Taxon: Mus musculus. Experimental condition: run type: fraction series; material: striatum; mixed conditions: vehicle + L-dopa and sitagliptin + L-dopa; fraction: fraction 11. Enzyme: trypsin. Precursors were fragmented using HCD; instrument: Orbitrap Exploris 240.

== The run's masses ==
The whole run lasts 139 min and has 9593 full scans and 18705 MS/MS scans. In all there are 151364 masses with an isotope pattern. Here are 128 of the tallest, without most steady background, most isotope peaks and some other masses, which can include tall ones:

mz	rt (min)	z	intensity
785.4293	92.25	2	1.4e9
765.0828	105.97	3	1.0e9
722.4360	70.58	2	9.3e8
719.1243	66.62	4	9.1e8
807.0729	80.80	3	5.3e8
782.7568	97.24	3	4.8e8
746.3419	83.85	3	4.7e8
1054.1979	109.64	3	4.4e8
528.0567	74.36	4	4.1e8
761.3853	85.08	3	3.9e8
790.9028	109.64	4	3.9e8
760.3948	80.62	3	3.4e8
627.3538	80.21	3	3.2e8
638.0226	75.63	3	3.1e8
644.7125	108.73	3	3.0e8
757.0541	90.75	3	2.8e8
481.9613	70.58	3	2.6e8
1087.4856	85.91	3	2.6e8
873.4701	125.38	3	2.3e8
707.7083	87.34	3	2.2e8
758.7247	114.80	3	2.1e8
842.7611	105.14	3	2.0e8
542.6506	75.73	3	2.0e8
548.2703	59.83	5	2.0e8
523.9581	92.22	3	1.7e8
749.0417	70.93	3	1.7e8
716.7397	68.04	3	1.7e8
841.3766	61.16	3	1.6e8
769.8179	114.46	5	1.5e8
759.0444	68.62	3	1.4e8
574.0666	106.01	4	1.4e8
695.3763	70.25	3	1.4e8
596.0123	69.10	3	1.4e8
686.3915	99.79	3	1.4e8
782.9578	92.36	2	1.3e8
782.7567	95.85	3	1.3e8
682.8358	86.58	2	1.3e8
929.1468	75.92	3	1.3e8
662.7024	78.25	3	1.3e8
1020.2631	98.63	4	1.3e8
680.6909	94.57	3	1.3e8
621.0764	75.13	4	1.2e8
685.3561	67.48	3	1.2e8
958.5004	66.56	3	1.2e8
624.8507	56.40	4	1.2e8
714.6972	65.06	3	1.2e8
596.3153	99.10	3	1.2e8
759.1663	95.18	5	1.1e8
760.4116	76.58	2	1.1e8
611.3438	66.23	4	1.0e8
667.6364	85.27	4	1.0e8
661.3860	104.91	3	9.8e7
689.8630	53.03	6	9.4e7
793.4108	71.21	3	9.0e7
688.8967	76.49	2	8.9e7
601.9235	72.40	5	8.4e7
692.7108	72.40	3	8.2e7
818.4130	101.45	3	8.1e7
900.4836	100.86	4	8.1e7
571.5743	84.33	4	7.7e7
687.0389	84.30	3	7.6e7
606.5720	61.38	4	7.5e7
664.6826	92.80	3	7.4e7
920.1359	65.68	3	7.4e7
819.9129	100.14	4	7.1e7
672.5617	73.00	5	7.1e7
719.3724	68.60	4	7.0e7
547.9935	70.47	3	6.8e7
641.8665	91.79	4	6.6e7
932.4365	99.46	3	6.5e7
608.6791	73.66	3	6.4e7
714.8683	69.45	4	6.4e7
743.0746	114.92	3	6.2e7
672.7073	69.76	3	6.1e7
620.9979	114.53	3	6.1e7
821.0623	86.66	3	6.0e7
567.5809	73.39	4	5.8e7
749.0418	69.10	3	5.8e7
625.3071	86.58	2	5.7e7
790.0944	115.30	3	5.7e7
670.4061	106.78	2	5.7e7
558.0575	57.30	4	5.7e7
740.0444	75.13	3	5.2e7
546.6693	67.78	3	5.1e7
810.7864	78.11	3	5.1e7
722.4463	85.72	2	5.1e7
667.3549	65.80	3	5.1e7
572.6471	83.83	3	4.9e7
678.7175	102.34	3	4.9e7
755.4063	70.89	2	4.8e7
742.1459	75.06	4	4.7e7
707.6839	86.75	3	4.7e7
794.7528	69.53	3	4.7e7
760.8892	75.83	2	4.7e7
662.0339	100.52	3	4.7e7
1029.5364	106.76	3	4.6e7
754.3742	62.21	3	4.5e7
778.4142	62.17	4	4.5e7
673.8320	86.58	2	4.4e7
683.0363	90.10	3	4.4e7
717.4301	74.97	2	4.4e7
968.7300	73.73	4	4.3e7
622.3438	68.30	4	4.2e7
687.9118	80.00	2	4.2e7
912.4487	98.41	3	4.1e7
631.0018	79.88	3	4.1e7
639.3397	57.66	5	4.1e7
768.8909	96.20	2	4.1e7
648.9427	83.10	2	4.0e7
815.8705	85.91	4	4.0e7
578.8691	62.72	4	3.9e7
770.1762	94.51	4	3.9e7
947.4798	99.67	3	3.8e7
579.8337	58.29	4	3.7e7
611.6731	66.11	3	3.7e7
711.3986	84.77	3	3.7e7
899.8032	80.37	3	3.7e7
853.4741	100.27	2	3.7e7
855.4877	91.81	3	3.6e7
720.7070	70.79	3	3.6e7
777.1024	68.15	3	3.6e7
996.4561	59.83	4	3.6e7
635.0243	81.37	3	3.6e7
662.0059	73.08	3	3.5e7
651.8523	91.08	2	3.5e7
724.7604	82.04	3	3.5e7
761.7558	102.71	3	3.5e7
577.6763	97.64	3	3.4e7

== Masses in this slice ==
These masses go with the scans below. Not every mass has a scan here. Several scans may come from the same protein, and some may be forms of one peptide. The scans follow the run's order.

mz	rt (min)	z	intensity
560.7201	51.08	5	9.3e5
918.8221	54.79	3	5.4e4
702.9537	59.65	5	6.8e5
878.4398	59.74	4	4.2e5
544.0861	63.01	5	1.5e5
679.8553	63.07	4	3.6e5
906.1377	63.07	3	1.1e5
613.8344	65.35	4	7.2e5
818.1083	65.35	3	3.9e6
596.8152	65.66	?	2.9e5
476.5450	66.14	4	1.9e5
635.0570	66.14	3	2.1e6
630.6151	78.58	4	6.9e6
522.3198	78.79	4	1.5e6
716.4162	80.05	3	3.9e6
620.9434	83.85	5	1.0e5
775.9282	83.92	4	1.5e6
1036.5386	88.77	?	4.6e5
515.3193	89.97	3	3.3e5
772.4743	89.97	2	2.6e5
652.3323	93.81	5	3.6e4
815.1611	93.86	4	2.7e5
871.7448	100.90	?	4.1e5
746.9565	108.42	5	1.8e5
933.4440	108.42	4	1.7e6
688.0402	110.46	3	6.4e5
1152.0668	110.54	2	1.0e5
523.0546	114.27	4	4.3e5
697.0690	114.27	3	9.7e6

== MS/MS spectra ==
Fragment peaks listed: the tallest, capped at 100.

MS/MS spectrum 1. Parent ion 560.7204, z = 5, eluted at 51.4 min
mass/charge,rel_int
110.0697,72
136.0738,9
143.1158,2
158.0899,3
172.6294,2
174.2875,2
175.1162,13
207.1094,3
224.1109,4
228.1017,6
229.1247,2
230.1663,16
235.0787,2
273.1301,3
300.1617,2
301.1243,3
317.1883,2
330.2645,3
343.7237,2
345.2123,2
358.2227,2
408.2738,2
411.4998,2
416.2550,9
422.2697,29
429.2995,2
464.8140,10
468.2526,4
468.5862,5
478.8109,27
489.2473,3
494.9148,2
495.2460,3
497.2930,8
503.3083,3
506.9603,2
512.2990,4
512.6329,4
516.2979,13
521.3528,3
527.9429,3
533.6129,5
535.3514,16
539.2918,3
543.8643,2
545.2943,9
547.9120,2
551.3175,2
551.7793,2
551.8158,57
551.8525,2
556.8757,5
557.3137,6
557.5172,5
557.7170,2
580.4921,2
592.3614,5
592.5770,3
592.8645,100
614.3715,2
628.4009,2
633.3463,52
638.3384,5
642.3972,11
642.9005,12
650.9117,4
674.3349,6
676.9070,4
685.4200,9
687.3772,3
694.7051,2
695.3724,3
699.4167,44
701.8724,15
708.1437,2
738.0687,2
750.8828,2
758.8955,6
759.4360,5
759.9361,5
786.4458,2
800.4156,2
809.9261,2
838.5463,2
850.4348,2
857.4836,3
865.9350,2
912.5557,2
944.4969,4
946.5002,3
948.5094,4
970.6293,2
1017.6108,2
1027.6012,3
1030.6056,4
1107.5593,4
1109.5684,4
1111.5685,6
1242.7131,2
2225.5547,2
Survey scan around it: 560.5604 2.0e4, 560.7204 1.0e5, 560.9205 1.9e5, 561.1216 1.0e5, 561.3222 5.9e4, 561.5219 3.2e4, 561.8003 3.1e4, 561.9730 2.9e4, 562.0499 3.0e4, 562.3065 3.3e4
Candidates:
  (tmt)-AGQK(tmt)LIDVNHYAK(tmt)EEVAAR, 0.99
From: Spectrin alpha chain, non-erythrocytic 1 (Sptan1, P16546)
Identified fragments: {"175.1162": "y1", "317.1883": "y3", "416.2550": "y4", "545.2943": "y5", "674.3349": "y6", "516.2979": "y7^2", "551.8158": "y8^2", "633.3463": "y9^2", "701.8724": "y10^2", "468.2526": "y10^3", "758.8955": "y11^2", "539.2918": "y12^3", "865.9350": "y13^2", "358.2227": "b2", "422.2697": "b4^2", "478.8109": "b5^2", "535.3514": "b6^2", "592.8645": "b7^2", "642.3972": "b8^2", "699.4167": "b9^2", "512.2990": "b10^3", "158.0899": "y1-17", "229.1247": "y2-17", "300.1617": "y3-17", "759.4360": "b10-17^2", "557.3137": "precursor-17^5", "273.1301": "int(HY-28)", "301.1243": "int(HY)", "687.3772": "int(AK(tmt)EE)", "110.0697": "immonium H", "136.0738": "immonium Y", "230.1663": "whole tag", "468.5862": "y10^3 isotope", "512.6329": "b10^3 isotope", "557.5172": "precursor-17^5 isotope", "557.7170": "precursor-17^5 2nd isotope", "642.9005": "b8^2 isotope", "759.9361": "b10-17^2 isotope"}

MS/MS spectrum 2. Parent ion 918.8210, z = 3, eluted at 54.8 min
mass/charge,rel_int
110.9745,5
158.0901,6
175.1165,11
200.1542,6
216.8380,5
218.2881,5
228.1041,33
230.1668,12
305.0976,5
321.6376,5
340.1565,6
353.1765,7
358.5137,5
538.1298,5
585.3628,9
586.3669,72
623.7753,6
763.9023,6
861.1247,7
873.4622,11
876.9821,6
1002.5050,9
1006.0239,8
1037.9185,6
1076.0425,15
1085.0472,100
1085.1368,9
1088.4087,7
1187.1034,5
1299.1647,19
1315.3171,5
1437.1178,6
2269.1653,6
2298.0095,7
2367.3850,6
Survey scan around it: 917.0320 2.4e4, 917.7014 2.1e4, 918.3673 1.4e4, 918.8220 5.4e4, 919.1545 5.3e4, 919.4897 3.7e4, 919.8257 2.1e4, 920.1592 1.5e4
Candidates:
  (tmt)-KLDPAQSASRENLLEEQGSIALR, 0.45
  K(tmt)LDPAQSASRENLLEEQGSIALR, 0.45
From: Spectrin alpha chain, non-erythrocytic 1 (Sptan1, P16546)
Identified fragments (best match): {"175.1165": "y1", "873.4622": "y8", "1002.5050": "y9", "1085.0472": "y20^2", "586.3669": "b3", "763.9023": "b12^2", "876.9821": "b14^2", "1006.0239": "b16^2", "158.0901": "y1-17", "1076.0425": "y20-18^2", "230.1668": "whole tag"}

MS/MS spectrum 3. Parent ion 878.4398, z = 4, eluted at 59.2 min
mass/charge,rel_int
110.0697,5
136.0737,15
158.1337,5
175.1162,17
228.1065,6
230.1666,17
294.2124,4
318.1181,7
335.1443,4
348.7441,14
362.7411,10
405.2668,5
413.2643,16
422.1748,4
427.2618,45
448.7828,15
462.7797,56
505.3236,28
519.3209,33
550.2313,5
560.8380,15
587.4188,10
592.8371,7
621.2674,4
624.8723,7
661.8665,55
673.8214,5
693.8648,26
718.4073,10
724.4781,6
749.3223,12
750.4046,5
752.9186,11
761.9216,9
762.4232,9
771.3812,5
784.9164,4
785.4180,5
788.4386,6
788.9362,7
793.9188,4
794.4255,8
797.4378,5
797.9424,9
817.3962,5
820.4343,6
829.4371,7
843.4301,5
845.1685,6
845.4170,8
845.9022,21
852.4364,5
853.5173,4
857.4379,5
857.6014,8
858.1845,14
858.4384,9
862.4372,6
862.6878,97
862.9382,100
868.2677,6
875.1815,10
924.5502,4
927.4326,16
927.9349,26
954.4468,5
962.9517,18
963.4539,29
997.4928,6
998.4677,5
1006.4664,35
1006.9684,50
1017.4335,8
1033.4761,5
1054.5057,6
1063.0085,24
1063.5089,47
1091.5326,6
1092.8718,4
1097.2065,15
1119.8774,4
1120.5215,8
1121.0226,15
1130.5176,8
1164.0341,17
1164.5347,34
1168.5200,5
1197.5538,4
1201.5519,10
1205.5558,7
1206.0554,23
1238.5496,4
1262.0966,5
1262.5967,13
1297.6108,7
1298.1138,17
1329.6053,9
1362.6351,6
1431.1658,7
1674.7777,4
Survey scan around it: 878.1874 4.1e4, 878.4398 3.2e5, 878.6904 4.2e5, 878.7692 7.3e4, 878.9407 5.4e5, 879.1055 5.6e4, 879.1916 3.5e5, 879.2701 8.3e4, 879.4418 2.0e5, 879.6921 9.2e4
Candidates:
  (tmt)-K(tmt)HEALM(ox)SDLSAYGSSIQALREQAQSC(cam)R, 0.99
From: Spectrin alpha chain, non-erythrocytic 1 (Sptan1, P16546)
Identified fragments: {"175.1162": "y1", "335.1443": "y2", "422.1748": "y3", "550.2313": "y4", "621.2674": "y5", "749.3223": "y6", "673.8214": "y11^2", "817.3962": "y14^2", "845.9022": "y15^2", "927.4326": "y16^2", "962.9517": "y17^2", "1006.4664": "y18^2", "1063.0085": "y19^2", "1120.5215": "y20^2", "1164.0341": "y21^2", "1329.6053": "y24^2", "587.4188": "b1", "294.2124": "b1^2", "724.4781": "b2", "362.7411": "b2^2", "853.5173": "b3", "427.2618": "b3^2", "924.5502": "b4", "462.7797": "b4^2", "519.3209": "b5^2", "592.8371": "b6^2", "693.8648": "b8^2", "750.4046": "b9^2", "793.9188": "b10^2", "829.4371": "b11^2", "318.1181": "y2-17", "1017.4335": "y8-17", "1130.5176": "y9-17", "1201.5519": "y10-17", "954.4468": "y17-17^2", "1297.6108": "y24-64^2", "784.9164": "b10-18^2", "820.4343": "b11-18^2", "862.4372": "precursor-64^4", "110.0697": "immonium H", "136.0737": "immonium Y", "230.1666": "whole tag", "785.4180": "b10-18^2 isotope", "794.4255": "b10^2 isotope", "927.9349": "y16^2 isotope", "963.4539": "y17^2 isotope", "1006.9684": "y18^2 isotope", "1063.5089": "y19^2 isotope", "1121.0226": "y20^2 isotope", "1164.5347": "y21^2 isotope", "1298.1138": "y24-64^2 isotope"}

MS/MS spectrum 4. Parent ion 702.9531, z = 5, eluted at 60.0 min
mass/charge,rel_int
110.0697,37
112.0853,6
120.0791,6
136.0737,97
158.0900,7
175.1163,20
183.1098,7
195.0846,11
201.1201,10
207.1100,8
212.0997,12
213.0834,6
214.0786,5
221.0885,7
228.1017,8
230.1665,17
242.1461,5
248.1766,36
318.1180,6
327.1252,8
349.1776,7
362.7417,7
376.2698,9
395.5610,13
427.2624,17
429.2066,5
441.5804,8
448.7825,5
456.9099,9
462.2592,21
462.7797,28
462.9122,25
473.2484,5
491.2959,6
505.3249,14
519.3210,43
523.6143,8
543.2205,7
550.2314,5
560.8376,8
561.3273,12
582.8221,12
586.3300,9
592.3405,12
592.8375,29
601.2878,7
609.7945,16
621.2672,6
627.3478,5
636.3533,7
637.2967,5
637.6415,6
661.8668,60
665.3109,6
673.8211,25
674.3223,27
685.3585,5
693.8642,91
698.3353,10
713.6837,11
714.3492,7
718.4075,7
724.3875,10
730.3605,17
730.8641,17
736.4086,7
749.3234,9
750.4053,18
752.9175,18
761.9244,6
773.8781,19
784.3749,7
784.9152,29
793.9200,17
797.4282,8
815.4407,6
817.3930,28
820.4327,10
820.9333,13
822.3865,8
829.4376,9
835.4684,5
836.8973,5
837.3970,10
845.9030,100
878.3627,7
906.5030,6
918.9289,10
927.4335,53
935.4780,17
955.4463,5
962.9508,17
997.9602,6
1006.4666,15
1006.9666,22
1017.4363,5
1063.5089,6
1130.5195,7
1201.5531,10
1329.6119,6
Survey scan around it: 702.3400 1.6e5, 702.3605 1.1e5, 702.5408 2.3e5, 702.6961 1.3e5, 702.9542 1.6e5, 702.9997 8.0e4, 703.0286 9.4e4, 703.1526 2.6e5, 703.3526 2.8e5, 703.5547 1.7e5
The same neutral mass as scan 3, in a different charge state. Recurring here: scan 3's y6, y11^2, y14^2, y15^2, y16^2, y17^2, y18^2 and y24^2.
Candidates:
  (tmt)-K(tmt)HEALM(ox)SDLSAYGSSIQALREQAQSC(cam)R, 0.99
From: Spectrin alpha chain, non-erythrocytic 1 (Sptan1, P16546)
Identified fragments: {"175.1163": "y1", "550.2314": "y4", "621.2672": "y5", "749.3234": "y6", "878.3627": "y7", "609.7945": "y10^2", "673.8211": "y11^2", "730.3605": "y12^2", "773.8781": "y13^2", "817.3930": "y14^2", "845.9030": "y15^2", "927.4335": "y16^2", "962.9508": "y17^2", "1006.4666": "y18^2", "1329.6119": "y24^2", "362.7417": "b2^2", "427.2624": "b3^2", "462.7797": "b4^2", "519.3210": "b5^2", "592.8375": "b6^2", "395.5610": "b6^3", "636.3533": "b7^2", "693.8642": "b8^2", "462.9122": "b8^3", "750.4053": "b9^2", "793.9200": "b10^2", "829.4376": "b11^2", "158.0900": "y1-17", "318.1180": "y2-17", "1017.4363": "y8-17", "1130.5195": "y9-17", "1201.5531": "y10-17", "665.3109": "y11-17^2", "836.8973": "y15-18^2", "837.3970": "y15-17^2", "918.9289": "y16-17^2", "997.9602": "y18-17^2", "627.3478": "b7-18^2", "784.9152": "b10-18^2", "820.4327": "b11-18^2", "820.9333": "b11-17^2", "183.1098": "int(LS-18)", "201.1201": "int(LS)", "221.0885": "int(YG)", "242.1461": "int(IQ)", "110.0697": "immonium H", "112.0853": "immonium R-17", "136.0737": "immonium Y", "230.1665": "whole tag", "674.3223": "y11^2 isotope", "730.8641": "y12^2 isotope", "1006.9666": "y18^2 isotope"}

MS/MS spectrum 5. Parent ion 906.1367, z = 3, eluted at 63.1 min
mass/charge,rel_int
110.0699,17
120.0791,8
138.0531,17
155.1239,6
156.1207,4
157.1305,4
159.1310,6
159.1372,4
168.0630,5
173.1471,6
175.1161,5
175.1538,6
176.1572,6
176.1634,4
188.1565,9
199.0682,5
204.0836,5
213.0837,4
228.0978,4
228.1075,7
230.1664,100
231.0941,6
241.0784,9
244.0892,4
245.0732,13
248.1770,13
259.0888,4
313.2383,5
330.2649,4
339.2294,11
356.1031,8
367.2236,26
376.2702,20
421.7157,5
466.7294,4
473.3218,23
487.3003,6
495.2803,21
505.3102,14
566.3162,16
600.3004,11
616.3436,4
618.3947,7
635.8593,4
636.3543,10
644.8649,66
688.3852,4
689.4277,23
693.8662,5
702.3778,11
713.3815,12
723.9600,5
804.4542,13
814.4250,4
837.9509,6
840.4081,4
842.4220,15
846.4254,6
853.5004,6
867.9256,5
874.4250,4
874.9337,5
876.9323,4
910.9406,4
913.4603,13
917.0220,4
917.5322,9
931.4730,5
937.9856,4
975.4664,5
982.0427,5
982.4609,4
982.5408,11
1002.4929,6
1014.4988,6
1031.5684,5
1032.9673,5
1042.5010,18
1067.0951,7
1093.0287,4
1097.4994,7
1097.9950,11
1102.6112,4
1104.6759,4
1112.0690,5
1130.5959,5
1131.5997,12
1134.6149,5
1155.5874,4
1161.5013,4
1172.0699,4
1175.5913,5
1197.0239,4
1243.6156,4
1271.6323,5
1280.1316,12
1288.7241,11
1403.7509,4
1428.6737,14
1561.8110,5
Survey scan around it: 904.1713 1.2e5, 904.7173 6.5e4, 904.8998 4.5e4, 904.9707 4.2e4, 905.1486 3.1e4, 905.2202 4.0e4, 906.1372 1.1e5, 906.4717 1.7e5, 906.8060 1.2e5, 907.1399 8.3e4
Candidates:
  (tmt)-HQAFEAELSAN(deam)QSRIDALEK(tmt), 0.99
From: Spectrin alpha chain, non-erythrocytic 1 (Sptan1, P16546)
Identified fragments: {"376.2702": "y1", "505.3102": "y2", "618.3947": "y3", "689.4277": "y4", "804.4542": "y5", "917.5322": "y6", "1288.7241": "y9", "644.8649": "y9^2", "1403.7509": "y10", "702.3778": "y10^2", "1561.8110": "y12", "837.9509": "y13^2", "937.9856": "y15^2", "1175.5913": "y19^2", "367.2236": "b1", "495.2803": "b2", "566.3162": "b3", "713.3815": "b4", "842.4220": "b5", "421.7157": "b5^2", "913.4603": "b6", "1042.5010": "b7", "1155.5874": "b8", "1428.6737": "b11", "487.3003": "y2-18", "635.8593": "y9-18^2", "636.3543": "y9-17^2", "693.8662": "y10-17^2", "339.2294": "a1", "814.4250": "a5", "1014.4988": "a7", "244.0892": "int(N(deam)Q)", "110.0699": "immonium H", "120.0791": "immonium F", "230.1664": "whole tag"}

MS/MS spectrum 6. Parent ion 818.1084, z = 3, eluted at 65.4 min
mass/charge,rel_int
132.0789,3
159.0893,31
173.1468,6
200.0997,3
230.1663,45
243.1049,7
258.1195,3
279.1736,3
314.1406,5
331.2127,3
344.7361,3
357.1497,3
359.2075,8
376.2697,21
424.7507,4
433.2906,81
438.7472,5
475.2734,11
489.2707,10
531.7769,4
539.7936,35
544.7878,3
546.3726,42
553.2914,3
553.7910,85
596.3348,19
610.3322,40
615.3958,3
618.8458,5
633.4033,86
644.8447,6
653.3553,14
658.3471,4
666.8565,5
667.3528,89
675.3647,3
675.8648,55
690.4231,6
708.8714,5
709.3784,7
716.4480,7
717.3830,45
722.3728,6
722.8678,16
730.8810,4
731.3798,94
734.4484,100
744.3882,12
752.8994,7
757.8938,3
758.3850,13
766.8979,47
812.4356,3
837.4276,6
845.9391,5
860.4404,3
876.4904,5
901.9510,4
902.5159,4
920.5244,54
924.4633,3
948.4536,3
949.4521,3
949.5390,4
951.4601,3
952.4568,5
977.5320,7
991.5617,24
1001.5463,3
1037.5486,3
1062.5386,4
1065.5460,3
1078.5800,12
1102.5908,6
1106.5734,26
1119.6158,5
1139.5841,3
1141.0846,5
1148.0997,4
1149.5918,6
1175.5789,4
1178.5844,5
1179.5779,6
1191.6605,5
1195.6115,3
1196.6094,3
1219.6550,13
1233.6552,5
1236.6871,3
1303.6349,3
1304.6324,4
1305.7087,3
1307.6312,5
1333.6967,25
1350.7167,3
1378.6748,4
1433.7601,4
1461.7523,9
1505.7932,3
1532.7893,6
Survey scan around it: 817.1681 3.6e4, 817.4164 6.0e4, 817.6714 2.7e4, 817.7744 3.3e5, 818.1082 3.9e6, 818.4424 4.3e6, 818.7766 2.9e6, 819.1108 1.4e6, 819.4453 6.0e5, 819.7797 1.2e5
Candidates:
  (tmt)-EK(tmt)C(cam)TELNQAWTSLGK(tmt), 0.99
From: Spectrin alpha chain, non-erythrocytic 1 (Sptan1, P16546)
Identified fragments: {"376.2697": "y1", "433.2906": "y2", "546.3726": "y3", "633.4033": "y4", "734.4484": "y5", "920.5244": "y6", "991.5617": "y7", "1119.6158": "y8", "1233.6552": "y9", "359.2075": "b1", "876.4904": "b3", "438.7472": "b3^2", "977.5320": "b4", "489.2707": "b4^2", "1106.5734": "b5", "553.7910": "b5^2", "1219.6550": "b6", "610.3322": "b6^2", "1333.6967": "b7", "667.3528": "b7^2", "1461.7523": "b8", "731.3798": "b8^2", "1532.7893": "b9", "766.8979": "b9^2", "615.3958": "y4-18", "902.5159": "y6-18", "1102.5908": "y8-17", "544.7878": "b5-18^2", "658.3471": "b7-18^2", "722.3728": "b8-18^2", "722.8678": "b8-17^2", "757.8938": "b9-18^2", "758.3850": "b9-17^2", "901.9510": "b11-17^2", "331.2127": "a1", "949.5390": "a4", "1078.5800": "a5", "1191.6605": "a6", "1305.7087": "a7", "1433.7601": "a8", "812.4356": "precursor-17^3", "200.0997": "int(QA)", "243.1049": "int(NQ)", "258.1195": "int(AW)", "314.1406": "int(NQA)", "159.0893": "immonium W", "230.1663": "whole tag"}

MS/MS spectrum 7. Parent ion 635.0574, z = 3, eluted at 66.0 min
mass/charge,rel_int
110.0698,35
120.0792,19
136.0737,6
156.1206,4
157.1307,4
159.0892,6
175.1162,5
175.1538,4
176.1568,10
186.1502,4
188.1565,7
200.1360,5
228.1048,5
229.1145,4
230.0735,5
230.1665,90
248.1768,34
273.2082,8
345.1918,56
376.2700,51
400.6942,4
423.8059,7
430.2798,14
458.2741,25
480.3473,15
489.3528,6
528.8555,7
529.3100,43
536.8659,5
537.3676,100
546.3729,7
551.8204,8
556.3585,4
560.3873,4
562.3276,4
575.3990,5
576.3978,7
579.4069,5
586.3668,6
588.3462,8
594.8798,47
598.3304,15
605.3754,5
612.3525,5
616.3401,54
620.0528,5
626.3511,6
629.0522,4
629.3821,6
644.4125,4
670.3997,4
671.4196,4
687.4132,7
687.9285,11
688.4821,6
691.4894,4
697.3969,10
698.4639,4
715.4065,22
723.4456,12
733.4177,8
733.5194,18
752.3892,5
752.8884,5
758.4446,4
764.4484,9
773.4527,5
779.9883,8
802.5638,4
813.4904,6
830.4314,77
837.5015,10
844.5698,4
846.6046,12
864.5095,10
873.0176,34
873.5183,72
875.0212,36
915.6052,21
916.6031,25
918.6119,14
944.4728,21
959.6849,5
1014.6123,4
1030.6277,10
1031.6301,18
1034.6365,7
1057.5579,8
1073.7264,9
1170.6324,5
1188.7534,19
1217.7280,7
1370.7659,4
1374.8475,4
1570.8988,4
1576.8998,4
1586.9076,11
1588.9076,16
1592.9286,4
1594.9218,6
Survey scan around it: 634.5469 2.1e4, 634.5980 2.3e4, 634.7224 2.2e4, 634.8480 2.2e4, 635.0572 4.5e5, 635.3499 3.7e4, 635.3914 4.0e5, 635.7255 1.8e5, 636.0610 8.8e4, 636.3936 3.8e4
Candidates:
  (tmt)-DLASVN(deam)NLLK(tmt)K(tmt), 0.99
From: Spectrin alpha chain, non-erythrocytic 1 (Sptan1, P16546)
Identified fragments: {"376.2700": "y1", "733.5194": "y2", "846.6046": "y3", "423.8059": "y3^2", "959.6849": "y4", "480.3473": "y4^2", "1073.7264": "y5", "537.3676": "y5^2", "1188.7534": "y6", "594.8798": "y6^2", "644.4125": "y7^2", "1374.8475": "y8", "687.9285": "y8^2", "723.4456": "y9^2", "779.9883": "y10^2", "345.1918": "b1", "458.2741": "b2", "529.3100": "b3", "616.3401": "b4", "715.4065": "b5", "830.4314": "b6", "944.4728": "b7", "1057.5579": "b8", "1170.6324": "b9", "764.4484": "b10^2", "528.8555": "y5-17^2", "586.3668": "y6-17^2", "598.3304": "b4-18", "697.3969": "b5-18", "430.2798": "a2", "588.3462": "a4", "687.4132": "a5", "629.0522": "precursor-18^3", "629.3821": "precursor-17^3", "230.0735": "int(N(deam)N)", "698.4639": "int(NLLK(tmt))", "230.1665": "whole tag"}

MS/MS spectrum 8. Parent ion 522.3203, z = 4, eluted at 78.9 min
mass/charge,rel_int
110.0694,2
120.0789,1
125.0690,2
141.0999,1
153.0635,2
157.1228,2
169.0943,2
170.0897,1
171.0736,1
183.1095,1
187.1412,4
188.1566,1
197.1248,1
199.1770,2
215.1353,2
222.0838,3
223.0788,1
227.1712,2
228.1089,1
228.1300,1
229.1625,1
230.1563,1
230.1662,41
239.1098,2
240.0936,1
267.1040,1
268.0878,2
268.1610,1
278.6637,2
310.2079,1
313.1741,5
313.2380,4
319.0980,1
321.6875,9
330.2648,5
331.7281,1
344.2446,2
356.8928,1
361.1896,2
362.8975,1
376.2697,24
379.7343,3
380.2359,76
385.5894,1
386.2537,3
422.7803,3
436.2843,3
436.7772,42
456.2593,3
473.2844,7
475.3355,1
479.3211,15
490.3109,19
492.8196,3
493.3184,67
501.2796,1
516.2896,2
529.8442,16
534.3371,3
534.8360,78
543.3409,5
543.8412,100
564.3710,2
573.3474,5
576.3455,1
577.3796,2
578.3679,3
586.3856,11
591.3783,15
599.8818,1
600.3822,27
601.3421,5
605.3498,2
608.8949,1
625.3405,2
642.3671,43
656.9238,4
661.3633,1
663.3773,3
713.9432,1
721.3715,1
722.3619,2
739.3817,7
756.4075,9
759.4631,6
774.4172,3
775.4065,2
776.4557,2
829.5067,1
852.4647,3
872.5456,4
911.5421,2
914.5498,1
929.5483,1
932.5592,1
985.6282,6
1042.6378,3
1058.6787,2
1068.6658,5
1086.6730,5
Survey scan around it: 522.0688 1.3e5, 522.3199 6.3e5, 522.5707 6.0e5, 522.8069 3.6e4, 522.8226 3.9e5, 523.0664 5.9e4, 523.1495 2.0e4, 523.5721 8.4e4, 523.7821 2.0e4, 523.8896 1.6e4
Candidates:
  (tmt)-K(tmt)GDILTLLNST(-h2o)NK(tmt), 0.80
  (tmt)-K(tmt)GDILTLLNS(-h2o)TNK(tmt), 0.10
From: Spectrin alpha chain, non-erythrocytic 1 (Sptan1, P16546)
Identified fragments (best match): {"376.2697": "y1", "490.3109": "y2", "573.3474": "y3", "774.4172": "y5", "759.4631": "b3", "380.2359": "b3^2", "872.5456": "b4", "436.7772": "b4^2", "985.6282": "b5", "493.3184": "b5^2", "1086.6730": "b6", "543.8412": "b6^2", "600.3822": "b7^2", "656.9238": "b8^2", "713.9432": "b9^2", "473.2844": "y2-17", "278.6637": "y3-17^2", "642.3671": "y4-18", "321.6875": "y4-18^2", "756.4075": "y5-18", "1068.6658": "b6-18", "534.8360": "b6-18^2", "591.3783": "b7-18^2", "1058.6787": "a6", "153.0635": "int(ST(-h2o)-18)", "171.0736": "int(ST(-h2o))", "187.1412": "int(LT-28)", "197.1248": "int(LT-18)", "199.1770": "int(IL-28)", "215.1353": "int(LT)", "227.1712": "int(IL)", "228.1300": "int(LN)", "230.1662": "whole tag"}

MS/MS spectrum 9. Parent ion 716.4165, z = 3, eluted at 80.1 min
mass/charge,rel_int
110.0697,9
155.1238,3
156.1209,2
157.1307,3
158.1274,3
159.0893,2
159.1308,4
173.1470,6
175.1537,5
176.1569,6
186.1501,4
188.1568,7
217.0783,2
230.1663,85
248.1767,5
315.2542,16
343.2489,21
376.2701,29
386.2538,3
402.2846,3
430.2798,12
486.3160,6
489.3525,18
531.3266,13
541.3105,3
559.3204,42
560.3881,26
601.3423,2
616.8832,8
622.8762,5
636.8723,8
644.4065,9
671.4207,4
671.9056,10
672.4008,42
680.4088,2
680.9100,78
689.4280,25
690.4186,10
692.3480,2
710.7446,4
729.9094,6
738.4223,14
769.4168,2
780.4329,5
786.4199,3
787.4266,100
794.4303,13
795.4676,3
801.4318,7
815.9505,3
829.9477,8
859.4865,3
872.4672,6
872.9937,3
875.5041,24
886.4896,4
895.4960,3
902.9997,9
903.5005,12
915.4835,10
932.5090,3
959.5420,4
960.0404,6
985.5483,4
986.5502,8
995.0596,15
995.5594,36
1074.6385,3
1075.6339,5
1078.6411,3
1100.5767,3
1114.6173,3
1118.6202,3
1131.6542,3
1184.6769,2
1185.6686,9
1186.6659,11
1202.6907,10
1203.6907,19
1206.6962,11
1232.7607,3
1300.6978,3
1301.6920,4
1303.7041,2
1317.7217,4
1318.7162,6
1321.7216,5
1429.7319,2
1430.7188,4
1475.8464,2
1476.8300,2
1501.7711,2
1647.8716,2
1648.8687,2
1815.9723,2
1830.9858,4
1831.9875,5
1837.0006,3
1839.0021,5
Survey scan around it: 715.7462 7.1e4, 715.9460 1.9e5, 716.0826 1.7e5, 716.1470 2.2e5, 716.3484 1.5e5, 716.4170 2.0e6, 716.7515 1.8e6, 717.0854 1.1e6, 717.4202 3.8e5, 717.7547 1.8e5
Candidates:
  (tmt)-LSELN(deam)QK(tmt)WEALK(tmt), 0.99
From: Spectrin alpha chain, non-erythrocytic 1 (Sptan1, P16546)
Identified fragments: {"376.2701": "y1", "489.3525": "y2", "560.3881": "y3", "689.4280": "y4", "875.5041": "y5", "1232.7607": "y6", "616.8832": "y6^2", "680.9100": "y7^2", "1475.8464": "y8", "738.4223": "y8^2", "859.4865": "y10^2", "902.9997": "y11^2", "343.2489": "b1", "430.2798": "b2", "559.3204": "b3", "672.4008": "b4", "787.4266": "b5", "915.4835": "b6", "636.8723": "b7^2", "729.9094": "b8^2", "794.4303": "b9^2", "829.9477": "b10^2", "886.4896": "b11^2", "671.4207": "y4-18", "671.9056": "y7-18^2", "541.3105": "b3-18", "769.4168": "b5-18", "315.2542": "a1", "402.2846": "a2", "531.3266": "a3", "644.4065": "a4", "710.7446": "precursor-17^3", "217.0783": "int(SE)", "486.3160": "int(QK(tmt))", "601.3423": "int(N(deam)QK(tmt))", "801.4318": "int(QK(tmt)WE)", "159.0893": "immonium W", "230.1663": "whole tag", "903.5005": "y11^2 isotope"}

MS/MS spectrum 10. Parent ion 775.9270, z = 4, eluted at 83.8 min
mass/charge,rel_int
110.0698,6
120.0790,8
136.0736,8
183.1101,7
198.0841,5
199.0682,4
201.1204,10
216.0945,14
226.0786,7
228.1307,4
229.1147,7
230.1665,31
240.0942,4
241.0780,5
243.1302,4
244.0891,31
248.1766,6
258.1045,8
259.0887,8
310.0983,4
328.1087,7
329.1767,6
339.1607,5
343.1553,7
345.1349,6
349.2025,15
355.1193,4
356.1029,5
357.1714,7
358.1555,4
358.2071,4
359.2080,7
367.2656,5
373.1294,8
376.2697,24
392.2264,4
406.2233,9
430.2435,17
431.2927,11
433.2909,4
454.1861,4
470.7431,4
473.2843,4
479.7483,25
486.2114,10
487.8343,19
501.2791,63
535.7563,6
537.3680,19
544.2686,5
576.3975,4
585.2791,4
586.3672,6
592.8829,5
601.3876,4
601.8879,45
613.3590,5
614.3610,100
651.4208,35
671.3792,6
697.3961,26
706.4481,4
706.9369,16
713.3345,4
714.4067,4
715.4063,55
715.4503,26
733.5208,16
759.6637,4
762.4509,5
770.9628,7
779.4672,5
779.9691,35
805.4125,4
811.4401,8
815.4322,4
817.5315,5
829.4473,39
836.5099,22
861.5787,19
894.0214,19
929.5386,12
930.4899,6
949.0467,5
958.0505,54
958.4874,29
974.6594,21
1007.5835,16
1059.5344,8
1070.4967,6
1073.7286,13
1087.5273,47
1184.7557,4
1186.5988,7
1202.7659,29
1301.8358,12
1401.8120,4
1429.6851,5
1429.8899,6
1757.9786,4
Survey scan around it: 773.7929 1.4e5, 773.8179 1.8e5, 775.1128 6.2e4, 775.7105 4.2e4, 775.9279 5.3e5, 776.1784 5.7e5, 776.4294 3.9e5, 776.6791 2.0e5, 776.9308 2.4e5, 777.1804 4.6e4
Candidates:
  (tmt)-EAALTNEEVGADLEQVEVLQK(tmt)K(tmt), 0.99
From: Spectrin alpha chain, non-erythrocytic 1 (Sptan1, P16546)
Identified fragments: {"376.2697": "y1", "733.5208": "y2", "367.2656": "y2^2", "861.5787": "y3", "431.2927": "y3^2", "974.6594": "y4", "487.8343": "y4^2", "1073.7286": "y5", "537.3680": "y5^2", "1202.7659": "y6", "601.8879": "y6^2", "1301.8358": "y7", "651.4208": "y7^2", "1429.8899": "y8", "715.4503": "y8^2", "779.9691": "y9^2", "836.5099": "y10^2", "894.0214": "y11^2", "929.5386": "y12^2", "958.0505": "y13^2", "1007.5835": "y14^2", "359.2080": "b1", "430.2435": "b2", "501.2791": "b3", "614.3610": "b4", "715.4063": "b5", "829.4473": "b6", "958.4874": "b7", "1087.5273": "b8", "1186.5988": "b9", "1429.6851": "b12", "1184.7557": "y6-18", "592.8829": "y6-18^2", "706.4481": "y8-18^2", "706.9369": "y8-17^2", "770.9628": "y9-18^2", "949.0467": "y13-18^2", "697.3961": "b5-18", "811.4401": "b6-18", "1070.4967": "b8-17", "473.2843": "a3", "586.3672": "a4", "930.4899": "a7", "1059.5344": "a8", "198.0841": "int(TN-18)", "201.1204": "int(EV-28)", "216.0945": "int(TN)", "226.0786": "int(NE-18)", "228.1307": "int(QV)", "229.1147": "int(EV)", "240.0942": "int(EQ-18)", "241.0780": "int(EE-18)", "243.1302": "int(LE)", "244.0891": "int(NE)", "258.1045": "int(EQ)", "259.0887": "int(EE)", "329.1767": "int(LTN)", "339.1607": "int(EQV-18)", "343.1553": "int(VGAD)", "345.1349": "int(TNE)", "355.1193": "int(NEE-18)", "357.1714": "int(EQV)", "358.1555": "int(EEV)", "373.1294": "int(NEE)", "486.2114": "int(DLEQ)", "230.1665": "whole tag"}

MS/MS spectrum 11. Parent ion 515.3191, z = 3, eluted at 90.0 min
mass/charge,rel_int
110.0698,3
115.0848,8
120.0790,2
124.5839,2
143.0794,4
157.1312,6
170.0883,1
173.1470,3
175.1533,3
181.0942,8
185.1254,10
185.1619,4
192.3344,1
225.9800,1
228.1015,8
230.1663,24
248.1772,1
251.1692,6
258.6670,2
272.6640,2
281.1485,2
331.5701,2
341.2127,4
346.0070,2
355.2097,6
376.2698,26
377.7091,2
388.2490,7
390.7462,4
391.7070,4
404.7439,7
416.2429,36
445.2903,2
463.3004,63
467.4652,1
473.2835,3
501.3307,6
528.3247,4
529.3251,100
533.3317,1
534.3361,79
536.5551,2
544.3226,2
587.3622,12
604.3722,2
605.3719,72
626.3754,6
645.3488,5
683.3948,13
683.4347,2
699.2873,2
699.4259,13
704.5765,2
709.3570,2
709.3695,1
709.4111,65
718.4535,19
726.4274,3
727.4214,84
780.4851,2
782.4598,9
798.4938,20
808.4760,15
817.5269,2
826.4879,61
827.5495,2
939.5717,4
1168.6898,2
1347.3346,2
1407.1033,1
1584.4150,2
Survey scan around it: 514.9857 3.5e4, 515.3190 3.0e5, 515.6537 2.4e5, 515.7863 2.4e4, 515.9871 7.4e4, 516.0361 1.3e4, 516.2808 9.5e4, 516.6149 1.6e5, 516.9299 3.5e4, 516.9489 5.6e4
Candidates:
  (tmt)-WLPTVIAASK(tmt), 0.99
From: Ubiquitin-like modifier-activating enzyme ATG7 (Atg7, Q9D906)
Identified fragments: {"376.2698": "y1", "463.3004": "y2", "534.3361": "y3", "605.3719": "y4", "718.4535": "y5", "817.5269": "y6", "416.2429": "b1", "529.3251": "b2", "626.3754": "b3", "727.4214": "b4", "826.4879": "b5", "939.5717": "b6", "445.2903": "y2-18", "258.6670": "y3-18^2", "587.3622": "y4-18", "709.4111": "b4-18", "808.4760": "b5-18", "388.2490": "a1", "501.3307": "a2", "699.4259": "a4", "798.4938": "a5", "115.0848": "int(AA-28)", "143.0794": "int(AA)", "157.1312": "int(IA-28)", "185.1254": "int(IA)", "230.1663": "whole tag"}

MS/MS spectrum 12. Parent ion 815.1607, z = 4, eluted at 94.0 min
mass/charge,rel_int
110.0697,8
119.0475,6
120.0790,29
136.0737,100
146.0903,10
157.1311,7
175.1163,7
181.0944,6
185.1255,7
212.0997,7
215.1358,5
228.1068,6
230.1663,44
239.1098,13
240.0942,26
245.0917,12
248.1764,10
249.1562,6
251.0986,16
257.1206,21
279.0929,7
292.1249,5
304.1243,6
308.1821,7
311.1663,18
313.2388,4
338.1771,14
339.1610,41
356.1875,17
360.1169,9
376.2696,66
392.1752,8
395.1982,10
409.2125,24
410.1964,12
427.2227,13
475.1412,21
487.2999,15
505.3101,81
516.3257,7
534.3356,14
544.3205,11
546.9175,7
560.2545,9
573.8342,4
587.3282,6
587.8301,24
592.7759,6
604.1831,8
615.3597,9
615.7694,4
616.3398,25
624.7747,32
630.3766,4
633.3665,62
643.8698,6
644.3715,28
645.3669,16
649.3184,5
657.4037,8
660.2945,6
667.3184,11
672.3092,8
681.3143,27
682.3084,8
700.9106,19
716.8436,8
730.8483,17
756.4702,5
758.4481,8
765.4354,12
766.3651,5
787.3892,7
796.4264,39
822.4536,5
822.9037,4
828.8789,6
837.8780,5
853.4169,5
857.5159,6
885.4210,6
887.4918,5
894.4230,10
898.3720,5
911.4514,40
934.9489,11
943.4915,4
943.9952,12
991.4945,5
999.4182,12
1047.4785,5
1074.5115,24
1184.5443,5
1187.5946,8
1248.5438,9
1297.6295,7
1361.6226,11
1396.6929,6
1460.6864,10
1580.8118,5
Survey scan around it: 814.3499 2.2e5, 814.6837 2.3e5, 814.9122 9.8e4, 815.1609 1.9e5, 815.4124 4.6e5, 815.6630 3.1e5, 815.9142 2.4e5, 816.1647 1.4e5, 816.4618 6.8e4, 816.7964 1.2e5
Candidates:
  QQVAPM(ox)DDETGK(tmt)ELVLALYDYQEK(tmt), 0.90
From: Spectrin alpha chain, non-erythrocytic 1 (Sptan1, P16546)
Identified fragments: {"376.2696": "y1", "505.3101": "y2", "633.3665": "y3", "796.4264": "y4", "911.4514": "y5", "1074.5115": "y6", "1187.5946": "y7", "257.1206": "b2", "356.1875": "b3", "427.2227": "b4", "837.8780": "b13^2", "894.4230": "b14^2", "487.2999": "y2-18", "615.3597": "y3-18", "616.3398": "y3-17", "308.1821": "y3-18^2", "239.1098": "b2-18", "240.0942": "b2-17", "338.1771": "b3-18", "339.1610": "b3-17", "409.2125": "b4-18", "410.1964": "b4-17", "828.8789": "b13-18^2", "885.4210": "b14-18^2", "934.9489": "b15-18^2", "991.4945": "b16-18^2", "157.1311": "int(LA-28)", "185.1255": "int(LA)", "245.0917": "int(PM(ox))", "251.0986": "int(YD-28)", "279.0929": "int(YD)", "292.1249": "int(YQ)", "360.1169": "int(PM(ox)D)", "392.1752": "int(LYD)", "475.1412": "int(PM(ox)DD)", "516.3257": "int(TGK(tmt))", "544.3205": "int(GK(tmt)E)", "604.1831": "int(PM(ox)DDE)", "645.3669": "int(ETGK(tmt))", "657.4037": "int(GK(tmt)EL)", "136.0737": "immonium Y", "230.1663": "whole tag"}

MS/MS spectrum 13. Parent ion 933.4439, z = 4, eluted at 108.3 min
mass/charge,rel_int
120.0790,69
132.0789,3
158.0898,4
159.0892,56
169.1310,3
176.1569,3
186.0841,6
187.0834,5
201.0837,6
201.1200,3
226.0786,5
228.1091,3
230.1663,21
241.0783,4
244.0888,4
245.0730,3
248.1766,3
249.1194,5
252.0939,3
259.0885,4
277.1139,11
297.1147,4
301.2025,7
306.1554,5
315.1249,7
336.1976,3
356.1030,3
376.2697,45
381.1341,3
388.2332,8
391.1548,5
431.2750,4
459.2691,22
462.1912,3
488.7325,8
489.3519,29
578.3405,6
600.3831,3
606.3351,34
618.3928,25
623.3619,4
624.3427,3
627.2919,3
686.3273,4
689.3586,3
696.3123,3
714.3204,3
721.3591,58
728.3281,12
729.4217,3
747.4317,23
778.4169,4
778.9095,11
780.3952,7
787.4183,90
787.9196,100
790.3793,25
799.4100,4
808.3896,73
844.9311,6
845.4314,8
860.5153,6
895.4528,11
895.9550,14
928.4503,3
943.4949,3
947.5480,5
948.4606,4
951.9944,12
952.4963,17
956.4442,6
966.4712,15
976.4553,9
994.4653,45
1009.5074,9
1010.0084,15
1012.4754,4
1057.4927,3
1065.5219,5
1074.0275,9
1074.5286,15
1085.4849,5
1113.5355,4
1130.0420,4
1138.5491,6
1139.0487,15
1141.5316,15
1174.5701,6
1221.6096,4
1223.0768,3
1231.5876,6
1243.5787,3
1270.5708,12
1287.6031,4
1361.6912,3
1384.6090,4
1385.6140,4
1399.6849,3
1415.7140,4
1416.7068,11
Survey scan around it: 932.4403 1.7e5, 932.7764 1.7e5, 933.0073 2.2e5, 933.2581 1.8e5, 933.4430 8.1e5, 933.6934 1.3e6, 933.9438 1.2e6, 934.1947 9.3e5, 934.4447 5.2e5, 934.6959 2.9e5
Candidates:
  (tmt)-ASAFN(deam)SWFENAEEDLTDPVRC(cam)NSLEEIK(tmt), 0.99
From: Spectrin alpha chain, non-erythrocytic 1 (Sptan1, P16546)
Identified fragments: {"376.2697": "y1", "489.3519": "y2", "618.3928": "y3", "747.4317": "y4", "860.5153": "y5", "947.5480": "y6", "1221.6096": "y8", "689.3586": "y9^2", "787.4183": "y11^2", "844.9311": "y12^2", "895.4528": "y13^2", "951.9944": "y14^2", "1009.5074": "y15^2", "1074.0275": "y16^2", "1138.5491": "y17^2", "301.2025": "b1", "388.2332": "b2", "459.2691": "b3", "606.3351": "b4", "721.3591": "b5", "808.3896": "b6", "994.4653": "b7", "1141.5316": "b8", "1270.5708": "b9", "1384.6090": "b10", "600.3831": "y3-18", "729.4217": "y4-18", "778.4169": "y11-18^2", "778.9095": "y11-17^2", "1065.5219": "y16-17^2", "1130.0420": "y17-17^2", "790.3793": "b6-18", "976.4553": "b7-18", "431.2750": "a3", "578.3405": "a4", "780.3952": "a6", "966.4712": "a7", "1113.5355": "a8", "158.0898": "int(NA-28)", "186.0841": "int(NA)", "201.0837": "int(AE)", "201.1200": "int(SL)", "226.0786": "int(EN-18)", "241.0783": "int(EE-18)", "244.0888": "int(EN)", "245.0730": "int(ED)", "249.1194": "int(FE-28)", "259.0885": "int(EE)", "277.1139": "int(FE)", "297.1147": "int(ENA-18)", "315.1249": "int(ENA)", "391.1548": "int(FEN)", "462.1912": "int(FENA)", "627.2919": "int(PVRC(cam)N)", "714.3204": "int(PVRC(cam)NS)", "120.0790": "immonium F", "159.0892": "immonium W", "230.1663": "whole tag", "787.9196": "y11^2 isotope", "845.4314": "y12^2 isotope", "895.9550": "y13^2 isotope", "952.4963": "y14^2 isotope", "1010.0084": "y15^2 isotope", "1074.5286": "y16^2 isotope", "1139.0487": "y17^2 isotope", "1385.6140": "b10 isotope"}

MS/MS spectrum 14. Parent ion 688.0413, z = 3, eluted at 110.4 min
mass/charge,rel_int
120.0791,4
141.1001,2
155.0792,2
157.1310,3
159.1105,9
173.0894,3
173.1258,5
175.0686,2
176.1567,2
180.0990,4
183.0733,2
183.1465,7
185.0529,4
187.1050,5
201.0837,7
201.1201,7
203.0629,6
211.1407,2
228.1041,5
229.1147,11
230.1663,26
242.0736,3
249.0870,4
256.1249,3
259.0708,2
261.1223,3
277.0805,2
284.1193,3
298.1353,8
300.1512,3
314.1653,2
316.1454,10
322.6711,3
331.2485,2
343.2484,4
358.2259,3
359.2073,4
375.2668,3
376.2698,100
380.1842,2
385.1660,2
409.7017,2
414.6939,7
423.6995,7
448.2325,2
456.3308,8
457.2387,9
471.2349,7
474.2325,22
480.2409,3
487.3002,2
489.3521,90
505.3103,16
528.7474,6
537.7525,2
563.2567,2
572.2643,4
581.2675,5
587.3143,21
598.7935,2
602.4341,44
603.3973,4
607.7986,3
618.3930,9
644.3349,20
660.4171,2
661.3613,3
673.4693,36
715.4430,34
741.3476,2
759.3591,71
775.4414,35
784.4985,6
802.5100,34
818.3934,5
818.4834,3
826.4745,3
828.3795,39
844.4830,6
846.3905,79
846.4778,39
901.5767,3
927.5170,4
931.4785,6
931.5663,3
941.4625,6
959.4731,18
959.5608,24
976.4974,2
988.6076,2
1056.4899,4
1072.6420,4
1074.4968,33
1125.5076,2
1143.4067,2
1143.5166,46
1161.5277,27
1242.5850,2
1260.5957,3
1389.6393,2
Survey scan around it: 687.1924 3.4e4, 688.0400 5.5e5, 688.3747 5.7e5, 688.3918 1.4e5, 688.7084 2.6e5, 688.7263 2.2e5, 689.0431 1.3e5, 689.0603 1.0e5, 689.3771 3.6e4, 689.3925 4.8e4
Candidates:
  (tmt)-EDLGDSLDSVEALLK(tmt), 0.99
From: Spectrin alpha chain, non-erythrocytic 1 (Sptan1, P16546)
Identified fragments: {"376.2698": "y1", "489.3521": "y2", "602.4341": "y3", "673.4693": "y4", "802.5100": "y5", "901.5767": "y6", "988.6076": "y7", "359.2073": "b1", "474.2325": "b2", "587.3143": "b3", "644.3349": "b4", "759.3591": "b5", "846.3905": "b6", "959.4731": "b7", "1074.4968": "b8", "1161.5277": "b9", "1260.5957": "b10", "1389.6393": "b11", "784.4985": "y5-18", "741.3476": "b5-18", "828.3795": "b6-18", "941.4625": "b7-18", "1056.4899": "b8-18", "1143.5166": "b9-18", "1242.5850": "b10-18", "818.3934": "a6", "931.4785": "a7", "159.1105": "int(SV-28)", "173.0894": "int(EA-28)", "173.1258": "int(SL-28)", "175.0686": "int(DS-28)", "183.0733": "int(EA-18)", "185.0529": "int(DS-18)", "187.1050": "int(SV)", "201.0837": "int(EA)", "201.1201": "int(SL)", "203.0629": "int(DS)", "229.1147": "int(DL)", "298.1353": "int(DSL-18)", "300.1512": "int(VEA)", "314.1653": "int(EAL)", "316.1454": "int(DSL)", "230.1663": "whole tag"}

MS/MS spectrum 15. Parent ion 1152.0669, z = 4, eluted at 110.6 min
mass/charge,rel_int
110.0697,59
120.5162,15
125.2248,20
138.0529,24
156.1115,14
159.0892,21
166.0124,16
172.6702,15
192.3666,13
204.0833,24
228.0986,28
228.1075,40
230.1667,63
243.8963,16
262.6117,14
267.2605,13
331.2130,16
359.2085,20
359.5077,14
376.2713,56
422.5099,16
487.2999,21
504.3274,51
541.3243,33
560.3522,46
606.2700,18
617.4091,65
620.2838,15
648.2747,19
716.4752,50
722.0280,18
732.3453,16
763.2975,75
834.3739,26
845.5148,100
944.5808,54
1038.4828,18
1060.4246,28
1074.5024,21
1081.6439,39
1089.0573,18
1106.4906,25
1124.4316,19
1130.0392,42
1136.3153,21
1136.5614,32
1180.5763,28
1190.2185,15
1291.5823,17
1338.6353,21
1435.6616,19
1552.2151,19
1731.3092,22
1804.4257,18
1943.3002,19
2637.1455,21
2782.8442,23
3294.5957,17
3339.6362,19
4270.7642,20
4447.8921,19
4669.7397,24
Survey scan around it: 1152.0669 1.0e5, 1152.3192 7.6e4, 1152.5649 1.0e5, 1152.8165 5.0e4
Candidates:
  (tmt)-EC(cam)EDVM(ox)DWINDK(tmt)EAIVTSEELGQDLEHVEVLQK(tmt) picked at isotope +1, 0.85
From: Spectrin alpha chain, non-erythrocytic 1 (Sptan1, P16546)
Identified fragments: {"376.2713": "y1", "504.3274": "y2", "617.4091": "y3", "716.4752": "y4", "845.5148": "y5", "944.5808": "y6", "1081.6439": "y7", "541.3243": "y7^2", "359.2085": "b1", "648.2747": "b3", "763.2975": "b4", "1124.4316": "b7", "487.2999": "y2-17", "1060.4246": "b7-64", "331.2130": "a1", "620.2838": "a3", "110.0697": "immonium H", "159.0892": "immonium W", "230.1667": "whole tag"}

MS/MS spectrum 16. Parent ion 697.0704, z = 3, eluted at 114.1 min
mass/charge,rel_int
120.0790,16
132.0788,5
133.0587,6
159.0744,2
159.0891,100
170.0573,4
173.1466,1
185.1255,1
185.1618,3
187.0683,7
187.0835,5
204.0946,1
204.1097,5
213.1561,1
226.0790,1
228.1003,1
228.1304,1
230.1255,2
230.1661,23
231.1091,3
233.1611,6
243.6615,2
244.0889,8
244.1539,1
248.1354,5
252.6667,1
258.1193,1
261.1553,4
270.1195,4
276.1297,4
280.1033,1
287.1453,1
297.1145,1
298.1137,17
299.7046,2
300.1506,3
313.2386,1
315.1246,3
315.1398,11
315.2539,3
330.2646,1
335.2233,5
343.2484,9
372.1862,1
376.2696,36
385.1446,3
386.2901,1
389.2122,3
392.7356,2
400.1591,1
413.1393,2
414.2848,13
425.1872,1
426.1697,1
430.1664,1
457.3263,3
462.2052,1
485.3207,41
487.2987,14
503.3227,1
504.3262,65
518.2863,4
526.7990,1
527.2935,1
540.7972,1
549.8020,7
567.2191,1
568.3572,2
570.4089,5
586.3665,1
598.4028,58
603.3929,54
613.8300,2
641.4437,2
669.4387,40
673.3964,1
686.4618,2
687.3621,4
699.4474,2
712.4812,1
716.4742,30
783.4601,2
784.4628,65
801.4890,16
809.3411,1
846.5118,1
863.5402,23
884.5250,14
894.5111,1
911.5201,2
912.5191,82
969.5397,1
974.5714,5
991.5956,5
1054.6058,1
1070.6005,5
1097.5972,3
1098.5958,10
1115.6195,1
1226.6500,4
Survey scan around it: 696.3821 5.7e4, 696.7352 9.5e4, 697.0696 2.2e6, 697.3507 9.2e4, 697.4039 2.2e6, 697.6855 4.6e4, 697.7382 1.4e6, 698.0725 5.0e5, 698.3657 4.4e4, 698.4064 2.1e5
Candidates:
  (tmt)-LAALADQWQFLVQK(tmt), 0.99
From: Spectrin alpha chain, non-erythrocytic 1 (Sptan1, P16546)
Identified fragments: {"376.2696": "y1", "504.3262": "y2", "252.6667": "y2^2", "603.3929": "y3", "716.4742": "y4", "863.5402": "y5", "991.5956": "y6", "343.2484": "b1", "414.2848": "b2", "485.3207": "b3", "598.4028": "b4", "669.4387": "b5", "784.4628": "b6", "912.5191": "b7", "1098.5958": "b8", "1226.6500": "b9", "487.2987": "y2-17", "244.1539": "y2-17^2", "586.3665": "y3-17", "699.4474": "y4-17", "846.5118": "y5-17", "974.5714": "y6-17", "894.5111": "b7-18", "315.2539": "a1", "386.2901": "a2", "457.3263": "a3", "570.4089": "a4", "641.4437": "a5", "884.5250": "a7", "1070.6005": "a8", "159.0744": "int(AD-28)", "185.1255": "int(AL)", "185.1618": "int(LV-28)", "187.0683": "int(AD)", "213.1561": "int(LV)", "228.1304": "int(VQ)", "233.1611": "int(FL-28)", "244.0889": "int(DQ)", "248.1354": "int(QF-28)", "261.1553": "int(FL)", "276.1297": "int(QF)", "287.1453": "int(QW-28)", "300.1506": "int(LAD)", "315.1246": "int(ADQ)", "315.1398": "int(QW)", "389.2122": "int(QFL)", "430.1664": "int(DQW)", "462.2052": "int(WQF)", "120.0790": "immonium F", "159.0891": "immonium W", "230.1661": "whole tag"}

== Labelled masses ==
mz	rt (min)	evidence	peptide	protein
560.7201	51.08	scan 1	(tmt)-AGQK(tmt)LIDVNHYAK(tmt)EEVAAR	Sptan1
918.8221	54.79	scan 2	(tmt)-KLDPAQSASRENLLEEQGSIALR (site uncertain)	Sptan1
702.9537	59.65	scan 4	(tmt)-K(tmt)HEALM(ox)SDLSAYGSSIQALREQAQSC(cam)R	Sptan1
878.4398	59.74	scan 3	(tmt)-K(tmt)HEALM(ox)SDLSAYGSSIQALREQAQSC(cam)R	Sptan1
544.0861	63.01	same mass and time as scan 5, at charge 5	(tmt)-HQAFEAELSAN(deam)QSRIDALEK(tmt)	Sptan1
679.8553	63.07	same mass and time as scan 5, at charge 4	(tmt)-HQAFEAELSAN(deam)QSRIDALEK(tmt)	Sptan1
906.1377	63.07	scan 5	(tmt)-HQAFEAELSAN(deam)QSRIDALEK(tmt)	Sptan1
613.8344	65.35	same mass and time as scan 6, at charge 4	(tmt)-EK(tmt)C(cam)TELNQAWTSLGK(tmt)	Sptan1
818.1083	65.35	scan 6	(tmt)-EK(tmt)C(cam)TELNQAWTSLGK(tmt)	Sptan1
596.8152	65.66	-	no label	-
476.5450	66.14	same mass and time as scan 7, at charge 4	(tmt)-DLASVN(deam)NLLK(tmt)K(tmt)	Sptan1
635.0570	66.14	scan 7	(tmt)-DLASVN(deam)NLLK(tmt)K(tmt)	Sptan1
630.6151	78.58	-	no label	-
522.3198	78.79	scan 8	(tmt)-K(tmt)GDILTLLNST(-h2o)NK(tmt) (site uncertain)	Sptan1
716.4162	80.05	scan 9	(tmt)-LSELN(deam)QK(tmt)WEALK(tmt)	Sptan1
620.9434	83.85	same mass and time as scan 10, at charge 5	(tmt)-EAALTNEEVGADLEQVEVLQK(tmt)K(tmt)	Sptan1
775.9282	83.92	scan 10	(tmt)-EAALTNEEVGADLEQVEVLQK(tmt)K(tmt)	Sptan1
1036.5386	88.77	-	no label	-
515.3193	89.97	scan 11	(tmt)-WLPTVIAASK(tmt)	Atg7
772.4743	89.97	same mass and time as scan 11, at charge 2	(tmt)-WLPTVIAASK(tmt)	Atg7
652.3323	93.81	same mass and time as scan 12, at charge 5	QQVAPM(ox)DDETGK(tmt)ELVLALYDYQEK(tmt)	Sptan1
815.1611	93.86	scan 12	QQVAPM(ox)DDETGK(tmt)ELVLALYDYQEK(tmt)	Sptan1
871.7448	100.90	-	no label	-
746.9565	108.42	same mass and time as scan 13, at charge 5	(tmt)-ASAFN(deam)SWFENAEEDLTDPVRC(cam)NSLEEIK(tmt)	Sptan1
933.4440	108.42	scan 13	(tmt)-ASAFN(deam)SWFENAEEDLTDPVRC(cam)NSLEEIK(tmt)	Sptan1
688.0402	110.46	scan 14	(tmt)-EDLGDSLDSVEALLK(tmt)	Sptan1
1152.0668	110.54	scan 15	(tmt)-EC(cam)EDVM(ox)DWINDK(tmt)EAIVTSEELGQDLEHVEVLQK(tmt) picked at isotope +1	Sptan1
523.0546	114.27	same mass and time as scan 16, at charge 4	(tmt)-LAALADQWQFLVQK(tmt)	Sptan1
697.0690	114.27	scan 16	(tmt)-LAALADQWQFLVQK(tmt)	Sptan1

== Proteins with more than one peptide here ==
- Scans 1, 2, 3, 4, 5, 6, 7, 8, 9, 10, 12, 13, 14, 15 and 16: 14 peptides of Spectrin alpha chain, non-erythrocytic 1 (Sptan1, P16546). These scans cover residues 157-189, 493-507, 614-652, 865-876, 931-981, 990-1002, 1023-1045, 1111-1132, 1312-1326, 1633-1646, 1689-1699 and 2100-2127 of its 2472 residues.